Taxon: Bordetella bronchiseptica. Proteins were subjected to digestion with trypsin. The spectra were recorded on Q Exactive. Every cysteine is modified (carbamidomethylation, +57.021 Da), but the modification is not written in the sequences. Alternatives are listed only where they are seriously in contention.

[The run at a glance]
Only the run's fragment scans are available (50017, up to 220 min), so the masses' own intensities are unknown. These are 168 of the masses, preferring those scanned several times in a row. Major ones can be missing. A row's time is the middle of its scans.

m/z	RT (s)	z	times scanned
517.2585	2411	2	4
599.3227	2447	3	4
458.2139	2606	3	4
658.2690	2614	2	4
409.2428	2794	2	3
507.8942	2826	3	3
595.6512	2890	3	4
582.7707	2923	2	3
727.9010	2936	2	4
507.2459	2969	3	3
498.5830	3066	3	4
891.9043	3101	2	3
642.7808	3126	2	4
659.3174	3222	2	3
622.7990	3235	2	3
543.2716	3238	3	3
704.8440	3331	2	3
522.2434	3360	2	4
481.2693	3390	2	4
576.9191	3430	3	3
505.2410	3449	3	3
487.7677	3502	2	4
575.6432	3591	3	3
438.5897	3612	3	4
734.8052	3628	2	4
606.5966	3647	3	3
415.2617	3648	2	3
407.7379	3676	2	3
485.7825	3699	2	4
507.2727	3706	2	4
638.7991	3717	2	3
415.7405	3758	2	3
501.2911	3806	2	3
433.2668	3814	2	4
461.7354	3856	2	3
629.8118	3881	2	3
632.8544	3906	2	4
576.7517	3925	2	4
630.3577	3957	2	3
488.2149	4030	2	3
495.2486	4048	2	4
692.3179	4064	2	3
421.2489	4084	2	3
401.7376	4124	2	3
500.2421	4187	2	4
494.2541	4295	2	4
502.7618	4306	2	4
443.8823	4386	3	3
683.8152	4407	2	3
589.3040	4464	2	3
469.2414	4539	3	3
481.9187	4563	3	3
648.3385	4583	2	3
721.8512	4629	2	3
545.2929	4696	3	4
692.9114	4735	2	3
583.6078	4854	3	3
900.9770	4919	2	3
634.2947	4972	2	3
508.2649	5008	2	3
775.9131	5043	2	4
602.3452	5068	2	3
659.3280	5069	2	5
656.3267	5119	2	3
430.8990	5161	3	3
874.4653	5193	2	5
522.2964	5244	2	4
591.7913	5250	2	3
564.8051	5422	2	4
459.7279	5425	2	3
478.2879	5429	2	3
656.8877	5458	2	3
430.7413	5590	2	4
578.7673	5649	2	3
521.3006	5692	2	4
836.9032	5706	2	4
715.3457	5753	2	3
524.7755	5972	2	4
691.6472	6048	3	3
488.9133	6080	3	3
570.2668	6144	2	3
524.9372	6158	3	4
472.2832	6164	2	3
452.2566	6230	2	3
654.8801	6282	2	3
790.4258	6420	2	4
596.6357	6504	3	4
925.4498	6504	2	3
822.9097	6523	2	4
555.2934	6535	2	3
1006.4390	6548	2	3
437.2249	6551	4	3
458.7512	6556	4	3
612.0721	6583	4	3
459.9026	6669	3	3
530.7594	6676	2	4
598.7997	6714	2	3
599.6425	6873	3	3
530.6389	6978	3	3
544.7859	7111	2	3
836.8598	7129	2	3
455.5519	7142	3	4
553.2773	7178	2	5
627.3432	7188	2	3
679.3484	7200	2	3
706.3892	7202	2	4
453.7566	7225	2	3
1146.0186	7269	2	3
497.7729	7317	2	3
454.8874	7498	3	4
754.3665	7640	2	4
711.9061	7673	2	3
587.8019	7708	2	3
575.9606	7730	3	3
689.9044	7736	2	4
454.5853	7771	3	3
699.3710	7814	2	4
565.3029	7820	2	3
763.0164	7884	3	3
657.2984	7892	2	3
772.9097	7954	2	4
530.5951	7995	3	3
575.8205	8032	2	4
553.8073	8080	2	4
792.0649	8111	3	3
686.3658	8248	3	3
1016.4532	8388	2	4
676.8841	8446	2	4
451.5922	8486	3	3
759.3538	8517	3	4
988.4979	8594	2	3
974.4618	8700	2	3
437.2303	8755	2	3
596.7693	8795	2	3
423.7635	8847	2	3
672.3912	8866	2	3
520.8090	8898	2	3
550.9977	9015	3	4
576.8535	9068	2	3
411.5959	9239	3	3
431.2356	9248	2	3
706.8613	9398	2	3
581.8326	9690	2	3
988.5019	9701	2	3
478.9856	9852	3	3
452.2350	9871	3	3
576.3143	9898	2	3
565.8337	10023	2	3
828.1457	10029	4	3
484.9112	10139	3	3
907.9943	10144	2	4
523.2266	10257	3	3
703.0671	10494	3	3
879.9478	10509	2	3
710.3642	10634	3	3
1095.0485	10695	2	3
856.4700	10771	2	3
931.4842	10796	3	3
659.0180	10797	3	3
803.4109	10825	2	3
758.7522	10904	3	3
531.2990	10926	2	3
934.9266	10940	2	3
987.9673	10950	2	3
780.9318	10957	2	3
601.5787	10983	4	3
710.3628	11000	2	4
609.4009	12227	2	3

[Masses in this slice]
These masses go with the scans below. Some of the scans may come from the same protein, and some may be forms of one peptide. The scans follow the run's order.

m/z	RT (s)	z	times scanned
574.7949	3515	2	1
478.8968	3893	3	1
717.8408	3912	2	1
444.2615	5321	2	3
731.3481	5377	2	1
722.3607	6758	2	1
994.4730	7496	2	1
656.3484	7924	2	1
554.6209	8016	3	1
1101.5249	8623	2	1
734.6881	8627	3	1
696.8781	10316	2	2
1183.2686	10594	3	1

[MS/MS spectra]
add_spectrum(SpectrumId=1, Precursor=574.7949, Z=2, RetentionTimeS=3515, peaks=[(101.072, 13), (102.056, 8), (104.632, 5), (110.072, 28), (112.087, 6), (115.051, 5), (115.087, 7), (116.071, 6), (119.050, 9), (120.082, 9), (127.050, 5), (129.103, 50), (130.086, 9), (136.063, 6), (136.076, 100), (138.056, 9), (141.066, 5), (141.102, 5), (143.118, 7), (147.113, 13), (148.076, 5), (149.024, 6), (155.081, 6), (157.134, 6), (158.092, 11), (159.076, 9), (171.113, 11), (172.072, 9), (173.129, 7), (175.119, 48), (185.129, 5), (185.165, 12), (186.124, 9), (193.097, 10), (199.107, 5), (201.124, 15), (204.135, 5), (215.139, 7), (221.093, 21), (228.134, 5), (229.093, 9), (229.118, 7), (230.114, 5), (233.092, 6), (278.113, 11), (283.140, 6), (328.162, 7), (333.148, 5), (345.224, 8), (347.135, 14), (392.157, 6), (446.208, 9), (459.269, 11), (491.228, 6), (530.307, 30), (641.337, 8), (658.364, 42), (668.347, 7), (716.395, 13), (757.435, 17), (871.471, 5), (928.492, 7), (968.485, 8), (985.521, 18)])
Ions assigned: [(175.119, "y1"), (345.224, "y3"), (459.269, "y4"), (530.307, "y5"), (658.364, "y6"), (757.435, "y7"), (871.471, "y8"), (928.492, "y9"), (985.521, "y10"), (221.093, "b2"), (278.113, "b3"), (392.157, "b4"), (491.228, "b5"), (158.092, "y1-NH3"), (641.337, "y6-NH3"), (968.485, "y10-NH3"), (193.097, "a2"), (115.051, "internal GG"), (143.118, "internal GI-CO"), (171.113, "internal GI"), (172.072, "internal GN"), (228.134, "internal VQ"), (229.093, "internal GGN"), (328.162, "internal GGNV"), (101.072, "immonium Q"), (112.087, "immonium R-NH3"), (136.076, "immonium Y")]
Interpretation: YGGNVQANGIR, 0.99
Source protein: Alpha/beta hydrolase family protein (L490_0002, A0ABR4RAB1)

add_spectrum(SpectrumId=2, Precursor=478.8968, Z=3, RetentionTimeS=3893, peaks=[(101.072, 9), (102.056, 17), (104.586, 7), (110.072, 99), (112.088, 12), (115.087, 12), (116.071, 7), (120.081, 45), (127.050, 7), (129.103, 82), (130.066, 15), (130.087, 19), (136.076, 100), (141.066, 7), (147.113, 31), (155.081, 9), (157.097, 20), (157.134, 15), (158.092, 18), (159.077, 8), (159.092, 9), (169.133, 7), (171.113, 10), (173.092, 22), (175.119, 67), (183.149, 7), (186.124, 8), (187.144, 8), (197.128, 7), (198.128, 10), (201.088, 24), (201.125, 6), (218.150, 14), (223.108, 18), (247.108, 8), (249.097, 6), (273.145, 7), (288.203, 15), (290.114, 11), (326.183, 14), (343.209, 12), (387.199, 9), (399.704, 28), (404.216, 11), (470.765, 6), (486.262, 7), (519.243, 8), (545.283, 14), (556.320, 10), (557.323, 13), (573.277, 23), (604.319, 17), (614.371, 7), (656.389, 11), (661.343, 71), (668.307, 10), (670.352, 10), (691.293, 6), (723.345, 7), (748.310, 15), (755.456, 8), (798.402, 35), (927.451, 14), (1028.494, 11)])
Ions assigned: [(175.119, "y1"), (343.209, "y3"), (604.319, "y6"), (661.343, "y7"), (798.402, "y8"), (399.704, "y8++"), (927.451, "y9"), (1028.494, "y10"), (668.307, "y13++"), (157.097, "b2"), (158.092, "y1-NH3"), (326.183, "y3-NH3"), (129.103, "a2"), (102.056, "immonium E"), (110.072, "immonium H"), (112.088, "immonium R-NH3"), (120.081, "immonium F"), (136.076, "immonium Y")]
Interpretation: VGSYTEHGGGFPAR, 0.99
Source protein: Autotransporter beta-domain protein (L490_2110, A0ABR4RFR5)

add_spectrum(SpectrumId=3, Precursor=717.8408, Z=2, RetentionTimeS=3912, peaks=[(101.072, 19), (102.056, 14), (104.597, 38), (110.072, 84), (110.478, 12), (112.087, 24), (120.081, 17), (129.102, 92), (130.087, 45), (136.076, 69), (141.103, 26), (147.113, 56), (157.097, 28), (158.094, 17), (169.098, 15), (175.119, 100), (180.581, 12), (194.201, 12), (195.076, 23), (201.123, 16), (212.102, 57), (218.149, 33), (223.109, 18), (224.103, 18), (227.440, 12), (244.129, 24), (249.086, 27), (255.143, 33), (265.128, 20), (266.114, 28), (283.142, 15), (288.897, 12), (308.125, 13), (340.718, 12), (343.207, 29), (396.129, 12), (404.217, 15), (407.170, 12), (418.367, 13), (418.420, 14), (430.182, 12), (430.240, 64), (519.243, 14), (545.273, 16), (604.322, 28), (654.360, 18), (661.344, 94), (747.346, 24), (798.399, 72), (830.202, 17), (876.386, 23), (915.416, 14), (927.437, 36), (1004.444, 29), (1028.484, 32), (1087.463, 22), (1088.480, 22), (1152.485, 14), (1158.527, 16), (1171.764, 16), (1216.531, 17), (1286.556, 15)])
Same neutral mass as scan 2, at another charge and at about the same time. The peaks in common include scan 2's b2, y1, y3, y6, y7, y8, y9 and y10.
Ions assigned: [(175.119, "y1"), (343.207, "y3"), (604.322, "y6"), (661.344, "y7"), (798.399, "y8"), (927.437, "y9"), (1028.484, "y10"), (157.097, "b2"), (244.129, "b3"), (158.094, "y1-NH3"), (129.102, "a2"), (141.103, "internal PA-CO"), (169.098, "internal PA"), (308.125, "internal GSY"), (102.056, "immonium E"), (110.072, "immonium H"), (112.087, "immonium R-NH3"), (120.081, "immonium F"), (136.076, "immonium Y")]
Interpretation: VGSYTEHGGGFPAR, 0.99
Source protein: Autotransporter beta-domain protein (L490_2110, A0ABR4RFR5)
Looks chimeric with: NPAM(+15.99)QEMADSAPR, charge 2, m/z 717.31; its peaks: b2 212.102, b3 283.142, y4 430.240, y7 747.346, y8 876.386, y9 1004.444

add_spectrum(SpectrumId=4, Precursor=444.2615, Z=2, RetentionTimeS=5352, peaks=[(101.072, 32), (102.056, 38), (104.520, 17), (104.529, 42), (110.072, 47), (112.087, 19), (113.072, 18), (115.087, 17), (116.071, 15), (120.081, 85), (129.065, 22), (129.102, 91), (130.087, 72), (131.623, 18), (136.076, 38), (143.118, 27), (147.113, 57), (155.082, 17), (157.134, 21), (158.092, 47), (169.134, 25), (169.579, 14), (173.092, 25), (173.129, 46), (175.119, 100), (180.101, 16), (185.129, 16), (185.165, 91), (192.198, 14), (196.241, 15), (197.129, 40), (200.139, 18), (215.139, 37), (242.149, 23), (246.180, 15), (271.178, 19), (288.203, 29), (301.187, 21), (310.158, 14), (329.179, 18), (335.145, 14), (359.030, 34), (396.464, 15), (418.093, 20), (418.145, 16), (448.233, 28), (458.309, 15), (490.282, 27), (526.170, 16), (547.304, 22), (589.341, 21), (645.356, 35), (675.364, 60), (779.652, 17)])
Ions assigned: -
Interpretation: unknown

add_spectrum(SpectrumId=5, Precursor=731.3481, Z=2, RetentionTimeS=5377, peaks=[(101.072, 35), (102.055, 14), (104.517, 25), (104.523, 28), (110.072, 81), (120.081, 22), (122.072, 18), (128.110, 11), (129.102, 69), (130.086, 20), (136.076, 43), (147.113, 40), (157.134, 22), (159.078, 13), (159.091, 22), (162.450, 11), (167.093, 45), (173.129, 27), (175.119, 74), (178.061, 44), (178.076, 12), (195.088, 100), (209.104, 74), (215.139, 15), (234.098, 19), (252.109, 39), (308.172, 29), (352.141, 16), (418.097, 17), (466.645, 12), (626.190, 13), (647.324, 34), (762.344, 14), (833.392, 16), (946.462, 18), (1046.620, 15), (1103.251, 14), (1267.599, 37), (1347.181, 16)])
Ions assigned: [(175.119, "y1"), (647.324, "y5"), (762.344, "y6"), (833.392, "y7"), (946.462, "y8"), (1267.599, "y11"), (195.088, "b2"), (252.109, "b3"), (234.098, "b3-H2O"), (167.093, "a2"), (215.139, "internal TI"), (101.072, "immonium Q"), (110.072, "immonium H"), (136.076, "immonium Y"), (159.091, "immonium W")]
Interpretation: GHGYTIADGQTWR, 0.99
Source protein: Autotransporter beta-domain protein (L490_2110, A0ABR4RFR5)

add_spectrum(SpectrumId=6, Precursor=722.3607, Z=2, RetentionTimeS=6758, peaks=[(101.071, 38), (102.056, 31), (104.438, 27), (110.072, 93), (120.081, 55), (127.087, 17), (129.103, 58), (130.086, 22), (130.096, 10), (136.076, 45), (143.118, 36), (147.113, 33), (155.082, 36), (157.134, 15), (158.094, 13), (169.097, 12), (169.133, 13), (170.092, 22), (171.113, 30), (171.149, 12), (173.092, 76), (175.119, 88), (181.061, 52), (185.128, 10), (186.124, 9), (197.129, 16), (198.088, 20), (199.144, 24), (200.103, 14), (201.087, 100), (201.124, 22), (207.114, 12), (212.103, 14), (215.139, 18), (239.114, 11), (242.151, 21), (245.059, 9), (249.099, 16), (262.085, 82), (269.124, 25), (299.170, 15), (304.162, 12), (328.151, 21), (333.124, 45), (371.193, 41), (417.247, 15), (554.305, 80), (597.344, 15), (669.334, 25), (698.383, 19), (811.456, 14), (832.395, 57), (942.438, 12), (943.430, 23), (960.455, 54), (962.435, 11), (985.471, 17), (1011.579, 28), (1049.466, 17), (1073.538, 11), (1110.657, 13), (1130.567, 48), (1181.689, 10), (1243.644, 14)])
Ions assigned: [(175.119, "y1"), (304.162, "y2"), (417.247, "y3"), (554.305, "y4"), (669.334, "y5"), (832.395, "y6"), (960.455, "y7"), (1073.538, "y8"), (1130.567, "y9"), (1243.644, "y10"), (201.087, "b2"), (371.193, "b4"), (158.094, "y1-NH3"), (942.438, "y7-H2O"), (943.430, "y7-NH3"), (173.092, "a2"), (143.118, "internal LG-CO"), (171.113, "internal LG"), (242.151, "internal IQ"), (299.170, "internal GIQ"), (101.071, "immonium Q"), (102.056, "immonium E"), (110.072, "immonium H"), (136.076, "immonium Y")]
Interpretation: AELGIQYDHLER, 0.90
Source protein: FAD dependent oxidoreductase (L490_3040, A0ABR4RC58)
Looks chimeric with: NM(+15.99)AVSLITHEAIK, charge 2, m/z 721.89; its peaks: y1 147.113, b2 262.085, b3 333.124, y6 698.383, y9 1011.579, y10 1110.657, y11 1181.689

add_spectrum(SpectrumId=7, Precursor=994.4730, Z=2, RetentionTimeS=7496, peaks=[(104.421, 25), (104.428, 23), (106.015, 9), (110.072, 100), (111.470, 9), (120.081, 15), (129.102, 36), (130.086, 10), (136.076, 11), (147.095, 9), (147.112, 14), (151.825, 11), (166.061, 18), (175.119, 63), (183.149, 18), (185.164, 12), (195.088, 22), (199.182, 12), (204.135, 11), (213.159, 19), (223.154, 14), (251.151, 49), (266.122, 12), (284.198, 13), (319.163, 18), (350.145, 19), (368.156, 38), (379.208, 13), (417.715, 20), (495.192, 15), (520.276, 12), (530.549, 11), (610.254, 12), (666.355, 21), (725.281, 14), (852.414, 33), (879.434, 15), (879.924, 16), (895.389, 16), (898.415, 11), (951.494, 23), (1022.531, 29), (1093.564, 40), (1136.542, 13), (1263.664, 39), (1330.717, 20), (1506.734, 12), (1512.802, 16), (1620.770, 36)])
Ions assigned: [(175.119, "y1"), (666.355, "y6"), (852.414, "y8"), (951.494, "y9"), (1022.531, "y10"), (1093.564, "y11"), (1263.664, "y13"), (1506.734, "y15"), (1620.770, "y17"), (879.434, "y18++"), (368.156, "b3"), (610.254, "b6"), (725.281, "b7"), (895.389, "b9"), (1136.542, "b12"), (350.145, "b3-H2O"), (898.415, "b19-H2O++"), (195.088, "internal HG"), (110.072, "immonium H"), (136.076, "immonium Y")]
Interpretation: TEHGGQDGIAAVGEAGLSYR, 0.99
Source protein: Autotransporter beta-domain protein (L490_2110, A0ABR4RFR5)

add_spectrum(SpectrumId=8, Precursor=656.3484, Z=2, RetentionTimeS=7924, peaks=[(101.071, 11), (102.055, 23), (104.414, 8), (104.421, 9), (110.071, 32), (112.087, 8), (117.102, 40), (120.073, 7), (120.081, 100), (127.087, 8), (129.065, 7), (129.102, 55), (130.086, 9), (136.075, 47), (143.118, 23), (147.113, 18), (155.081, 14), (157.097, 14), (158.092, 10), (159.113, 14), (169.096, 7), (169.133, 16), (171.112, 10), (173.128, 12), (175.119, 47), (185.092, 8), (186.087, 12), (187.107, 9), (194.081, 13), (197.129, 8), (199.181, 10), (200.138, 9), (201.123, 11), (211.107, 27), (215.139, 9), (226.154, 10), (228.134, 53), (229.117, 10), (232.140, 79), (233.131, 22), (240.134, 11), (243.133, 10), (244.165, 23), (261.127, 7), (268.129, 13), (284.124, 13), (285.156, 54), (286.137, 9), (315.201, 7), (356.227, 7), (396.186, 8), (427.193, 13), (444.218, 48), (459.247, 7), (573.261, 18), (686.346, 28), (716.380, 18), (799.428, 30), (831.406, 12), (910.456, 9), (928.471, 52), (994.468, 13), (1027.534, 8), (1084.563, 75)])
Ions assigned: [(175.119, "y1"), (232.140, "y2"), (444.218, "y4"), (573.261, "y5"), (686.346, "y6"), (799.428, "y7"), (928.471, "y8"), (1027.534, "y9"), (1084.563, "y10"), (228.134, "b2"), (285.156, "b3"), (158.092, "y1-NH3"), (427.193, "y4-NH3"), (910.456, "y8-H2O"), (211.107, "b2-NH3"), (268.129, "b3-NH3"), (200.138, "a2"), (129.102, "internal GV-CO"), (157.097, "internal GV"), (186.087, "internal QG"), (201.123, "internal VE-CO"), (215.139, "internal EL-CO"), (229.117, "internal VE"), (243.133, "internal EL"), (286.137, "internal GVE"), (101.071, "immonium Q"), (102.055, "immonium E"), (112.087, "immonium R-NH3")]
Interpretation: VQGVELIEPDGR, 0.99
Source protein: FAD dependent oxidoreductase (L490_3040, A0ABR4RC58)
Looks chimeric with: DGFYDGTVFHR, charge 2, m/z 657.30; its peaks: y3 459.247, y6 716.380, y7 831.406, y8 994.468

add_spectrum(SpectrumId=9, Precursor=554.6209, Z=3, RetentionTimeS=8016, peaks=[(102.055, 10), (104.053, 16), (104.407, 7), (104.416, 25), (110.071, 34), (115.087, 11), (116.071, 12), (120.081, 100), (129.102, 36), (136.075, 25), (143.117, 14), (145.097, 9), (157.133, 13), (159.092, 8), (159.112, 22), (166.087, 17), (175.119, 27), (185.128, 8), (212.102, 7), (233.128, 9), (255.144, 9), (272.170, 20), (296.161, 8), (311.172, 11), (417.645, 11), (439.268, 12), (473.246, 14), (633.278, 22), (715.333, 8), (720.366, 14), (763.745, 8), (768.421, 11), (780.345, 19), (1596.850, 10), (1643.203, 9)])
Ions assigned: -
Interpretation: unknown

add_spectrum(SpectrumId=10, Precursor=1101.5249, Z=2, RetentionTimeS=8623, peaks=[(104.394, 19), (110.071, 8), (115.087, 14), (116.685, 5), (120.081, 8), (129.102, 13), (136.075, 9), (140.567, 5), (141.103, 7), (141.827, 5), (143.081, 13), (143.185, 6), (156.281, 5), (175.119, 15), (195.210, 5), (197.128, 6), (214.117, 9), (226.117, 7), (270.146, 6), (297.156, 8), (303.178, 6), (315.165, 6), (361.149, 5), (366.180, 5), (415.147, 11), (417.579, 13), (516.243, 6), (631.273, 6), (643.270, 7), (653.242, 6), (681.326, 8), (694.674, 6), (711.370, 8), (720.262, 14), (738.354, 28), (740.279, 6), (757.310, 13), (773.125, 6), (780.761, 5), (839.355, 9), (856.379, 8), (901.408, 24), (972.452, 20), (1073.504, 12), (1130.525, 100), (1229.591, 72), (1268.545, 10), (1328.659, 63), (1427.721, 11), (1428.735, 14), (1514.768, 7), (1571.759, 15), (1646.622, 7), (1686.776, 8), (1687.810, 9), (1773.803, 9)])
Ions assigned: [(175.119, "y1"), (303.178, "y3"), (681.326, "y7"), (738.354, "y8"), (901.408, "y9"), (972.452, "y10"), (1073.504, "y11"), (1130.525, "y12"), (1229.591, "y13"), (1328.659, "y14"), (1427.721, "y15"), (1514.768, "y16"), (1571.759, "y17"), (1686.776, "y18"), (143.081, "b2"), (214.117, "b3"), (315.165, "b4"), (516.243, "b6"), (631.273, "b7"), (297.156, "b4-H2O"), (757.310, "b9-H2O"), (856.379, "b10-H2O"), (115.087, "a2"), (120.081, "immonium F"), (136.075, "immonium Y"), (1428.735, "y15 isotope")]
Interpretation: AAATNSDGSVVVGTAYGSSFGGAR, 0.99
Source protein: Autotransporter beta-domain protein (L490_2110, A0ABR4RFR5)

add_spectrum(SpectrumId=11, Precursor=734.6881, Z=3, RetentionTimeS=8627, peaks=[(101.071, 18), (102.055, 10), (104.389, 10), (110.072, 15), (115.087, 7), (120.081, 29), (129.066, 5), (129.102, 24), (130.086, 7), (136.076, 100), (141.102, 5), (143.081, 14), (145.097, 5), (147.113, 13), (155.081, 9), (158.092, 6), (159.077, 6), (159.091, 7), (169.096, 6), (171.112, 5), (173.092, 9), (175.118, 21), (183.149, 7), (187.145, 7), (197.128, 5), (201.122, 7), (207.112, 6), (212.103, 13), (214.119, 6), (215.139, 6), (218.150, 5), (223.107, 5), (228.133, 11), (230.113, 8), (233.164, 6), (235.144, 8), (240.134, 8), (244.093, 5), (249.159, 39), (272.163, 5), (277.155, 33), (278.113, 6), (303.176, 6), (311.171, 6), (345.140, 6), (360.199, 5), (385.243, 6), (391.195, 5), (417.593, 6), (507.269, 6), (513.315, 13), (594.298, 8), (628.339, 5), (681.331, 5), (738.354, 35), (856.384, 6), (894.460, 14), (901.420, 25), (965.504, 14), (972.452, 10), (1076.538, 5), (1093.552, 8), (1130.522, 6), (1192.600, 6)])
The same neutral mass as scan 10, in a different charge state and at about the same time. The peaks in common include that scan's b3, y1, y3, y7, y8, y9, y10 and y12.
Ions assigned: [(175.118, "y1"), (303.176, "y3"), (360.199, "y4"), (507.269, "y5"), (594.298, "y6"), (681.331, "y7"), (738.354, "y8"), (901.420, "y9"), (972.452, "y10"), (1130.522, "y12"), (143.081, "b2"), (214.119, "b3"), (158.092, "y1-NH3"), (856.384, "b10-H2O"), (115.087, "a2"), (101.071, "internal GA-CO"), (129.066, "internal GA"), (145.097, "internal AT-CO"), (155.081, "internal AT-H2O"), (159.077, "internal GT"), (173.092, "internal AT"), (212.103, "internal GTA-H2O"), (230.113, "internal GTA"), (385.243, "internal SVVV"), (120.081, "immonium F"), (136.076, "immonium Y")]
Interpretation: AAATNSDGSVVVGTAYGSSFGGAR, 0.99
Source protein: Autotransporter beta-domain protein (L490_2110, A0ABR4RFR5)

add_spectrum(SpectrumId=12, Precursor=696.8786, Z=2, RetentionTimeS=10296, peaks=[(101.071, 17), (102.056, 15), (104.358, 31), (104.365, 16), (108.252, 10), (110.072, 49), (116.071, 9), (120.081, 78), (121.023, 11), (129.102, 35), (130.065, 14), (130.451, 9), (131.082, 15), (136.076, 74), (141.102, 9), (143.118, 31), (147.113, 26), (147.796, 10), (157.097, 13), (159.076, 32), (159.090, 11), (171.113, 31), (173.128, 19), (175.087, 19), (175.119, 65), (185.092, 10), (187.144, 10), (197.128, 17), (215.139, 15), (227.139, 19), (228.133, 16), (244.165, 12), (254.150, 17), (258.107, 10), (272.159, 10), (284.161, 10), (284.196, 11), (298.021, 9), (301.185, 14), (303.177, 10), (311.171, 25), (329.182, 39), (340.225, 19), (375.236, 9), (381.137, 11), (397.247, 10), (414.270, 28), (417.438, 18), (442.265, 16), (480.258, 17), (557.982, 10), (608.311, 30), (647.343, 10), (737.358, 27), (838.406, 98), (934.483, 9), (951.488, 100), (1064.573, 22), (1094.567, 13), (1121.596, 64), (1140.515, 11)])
Ions assigned: [(175.119, "y1"), (480.258, "y4"), (608.311, "y5"), (737.358, "y6"), (838.406, "y7"), (951.488, "y8"), (1064.573, "y9"), (1121.596, "y10"), (159.076, "b2"), (272.159, "b3"), (329.182, "b4"), (442.265, "b5"), (254.150, "b3-H2O"), (311.171, "b4-H2O"), (131.082, "a2"), (244.165, "a3"), (301.185, "a4"), (414.270, "a5"), (143.118, "internal GI-CO"), (171.113, "internal GI"), (187.144, "internal LT-CO"), (197.128, "internal LT-H2O"), (215.139, "internal LT"), (228.133, "internal GIG"), (258.107, "internal EQ"), (284.196, "internal IGL"), (101.071, "immonium Q"), (102.056, "immonium E"), (120.081, "immonium F")]
Interpretation: TGIGLLTEQSAFR, 0.99
Source protein: Autotransporter beta-domain protein (L490_2110, A0ABR4RFR5)

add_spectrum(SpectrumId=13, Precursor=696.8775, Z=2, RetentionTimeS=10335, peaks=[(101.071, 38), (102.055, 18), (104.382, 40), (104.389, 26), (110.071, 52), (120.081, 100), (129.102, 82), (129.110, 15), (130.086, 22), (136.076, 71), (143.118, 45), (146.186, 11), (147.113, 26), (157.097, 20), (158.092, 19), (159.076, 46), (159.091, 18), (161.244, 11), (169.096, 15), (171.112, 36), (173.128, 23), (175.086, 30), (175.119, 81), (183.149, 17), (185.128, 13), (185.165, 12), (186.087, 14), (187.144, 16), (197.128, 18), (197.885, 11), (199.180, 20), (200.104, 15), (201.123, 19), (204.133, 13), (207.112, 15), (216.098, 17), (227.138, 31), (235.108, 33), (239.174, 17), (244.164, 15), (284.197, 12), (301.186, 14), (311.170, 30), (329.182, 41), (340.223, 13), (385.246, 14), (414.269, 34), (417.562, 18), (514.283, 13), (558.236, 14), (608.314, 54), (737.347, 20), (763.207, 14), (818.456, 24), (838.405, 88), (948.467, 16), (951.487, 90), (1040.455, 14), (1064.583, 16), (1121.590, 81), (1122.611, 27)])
The same precursor as scan 12. Shared peaks include scan 12's b2, b4, y1, y5, y7, y8 and y10.
Ions assigned: [(175.119, "y1"), (608.314, "y5"), (838.405, "y7"), (951.487, "y8"), (1121.590, "y10"), (159.076, "b2"), (329.182, "b4"), (158.092, "y1-NH3"), (311.170, "b4-H2O"), (244.164, "a3"), (301.186, "a4"), (284.197, "internal IGL"), (385.246, "internal GLLT"), (101.071, "immonium Q"), (102.055, "immonium E"), (120.081, "immonium F")]
Interpretation: TGIGLLTEQSAFR, 0.99
Source protein: Autotransporter beta-domain protein (L490_2110, A0ABR4RFR5)

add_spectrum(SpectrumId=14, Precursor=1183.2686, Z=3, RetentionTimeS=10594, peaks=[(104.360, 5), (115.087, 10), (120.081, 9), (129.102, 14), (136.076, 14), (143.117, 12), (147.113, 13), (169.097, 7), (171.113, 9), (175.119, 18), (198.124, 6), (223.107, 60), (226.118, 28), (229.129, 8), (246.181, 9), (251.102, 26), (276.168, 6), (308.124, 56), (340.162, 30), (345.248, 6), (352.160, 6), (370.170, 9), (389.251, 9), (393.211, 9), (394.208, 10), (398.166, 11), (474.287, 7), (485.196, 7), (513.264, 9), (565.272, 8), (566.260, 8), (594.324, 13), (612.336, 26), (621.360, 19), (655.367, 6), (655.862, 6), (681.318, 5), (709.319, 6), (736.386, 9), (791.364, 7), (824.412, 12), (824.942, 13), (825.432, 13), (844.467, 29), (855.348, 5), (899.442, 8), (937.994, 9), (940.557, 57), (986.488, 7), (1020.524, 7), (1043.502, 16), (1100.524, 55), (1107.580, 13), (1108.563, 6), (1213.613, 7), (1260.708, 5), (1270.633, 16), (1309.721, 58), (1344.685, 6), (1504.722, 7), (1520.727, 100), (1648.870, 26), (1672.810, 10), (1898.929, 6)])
Ions assigned: [(175.119, "y1"), (389.251, "y3"), (940.557, "y10"), (1309.721, "y14"), (655.367, "y14++"), (1648.870, "y18"), (824.942, "y18++"), (937.994, "y20++"), (513.264, "b5"), (612.336, "b6"), (824.412, "b8"), (1020.524, "b10"), (1107.580, "b11"), (1504.722, "b16"), (1672.810, "b18"), (1898.929, "b20"), (594.324, "b6-H2O"), (171.113, "a2"), (340.162, "internal PGGQ"), (370.170, "internal QPGS"), (398.166, "internal PGGGE"), (566.260, "internal PQ(+0.98)PGGQ")]
Interpretation: TPADKVPDPVSPGGGEPAPQ(+0.98)PGGQPGSQPGGGGLITLR at M+1, 0.65; alternatively TPADKVPDPVSPGGGEPAPQPGGQPGSQPGGGGLITLR at M+2, 0.20
A deamidated peptide is hard to tell from a heavier isotope of the unmodified one.
Source protein: Autotransporter beta-domain protein (L490_2110, A0ABR4RFR5)

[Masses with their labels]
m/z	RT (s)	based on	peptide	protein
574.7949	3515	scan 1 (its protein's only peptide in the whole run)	YGGNVQANGIR	Alpha/beta hydrolase family protein (A0ABR4RAB1) (rests on one peptide)
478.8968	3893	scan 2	VGSYTEHGGGFPAR	Autotransporter beta-domain protein (A0ABR4RFR5)
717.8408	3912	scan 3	VGSYTEHGGGFPAR	Autotransporter beta-domain protein (A0ABR4RFR5)
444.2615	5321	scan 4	no label	-
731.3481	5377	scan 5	GHGYTIADGQTWR	Autotransporter beta-domain protein (A0ABR4RFR5)
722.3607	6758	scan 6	AELGIQYDHLER	FAD dependent oxidoreductase (A0ABR4RC58)
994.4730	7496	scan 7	TEHGGQDGIAAVGEAGLSYR	Autotransporter beta-domain protein (A0ABR4RFR5)
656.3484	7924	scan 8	VQGVELIEPDGR	FAD dependent oxidoreductase (A0ABR4RC58)
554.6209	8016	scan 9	no label	-
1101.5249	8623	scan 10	AAATNSDGSVVVGTAYGSSFGGAR	Autotransporter beta-domain protein (A0ABR4RFR5)
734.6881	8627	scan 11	AAATNSDGSVVVGTAYGSSFGGAR	Autotransporter beta-domain protein (A0ABR4RFR5)
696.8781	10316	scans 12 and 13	TGIGLLTEQSAFR	Autotransporter beta-domain protein (A0ABR4RFR5)
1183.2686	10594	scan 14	TPADKVPDPVSPGGGEPAPQ(+0.98)PGGQPGSQPGGGGLITLR at M+1 (uncertain)	Autotransporter beta-domain protein (A0ABR4RFR5)

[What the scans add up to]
- Scans 2, 3, 5, 7, 10, 11, 12, 13 and 14: 6 peptides of Autotransporter beta-domain protein (L490_2110, A0ABR4RFR5). These scans cover residues 245-268, 311-323, 339-351, 376-413, 465-484 and 599-612 of its 718 residues.
- Scans 6 and 8: 2 peptides of FAD dependent oxidoreductase (L490_3040, A0ABR4RC58). These scans cover residues 124-135 and 234-245 of its 418 residues.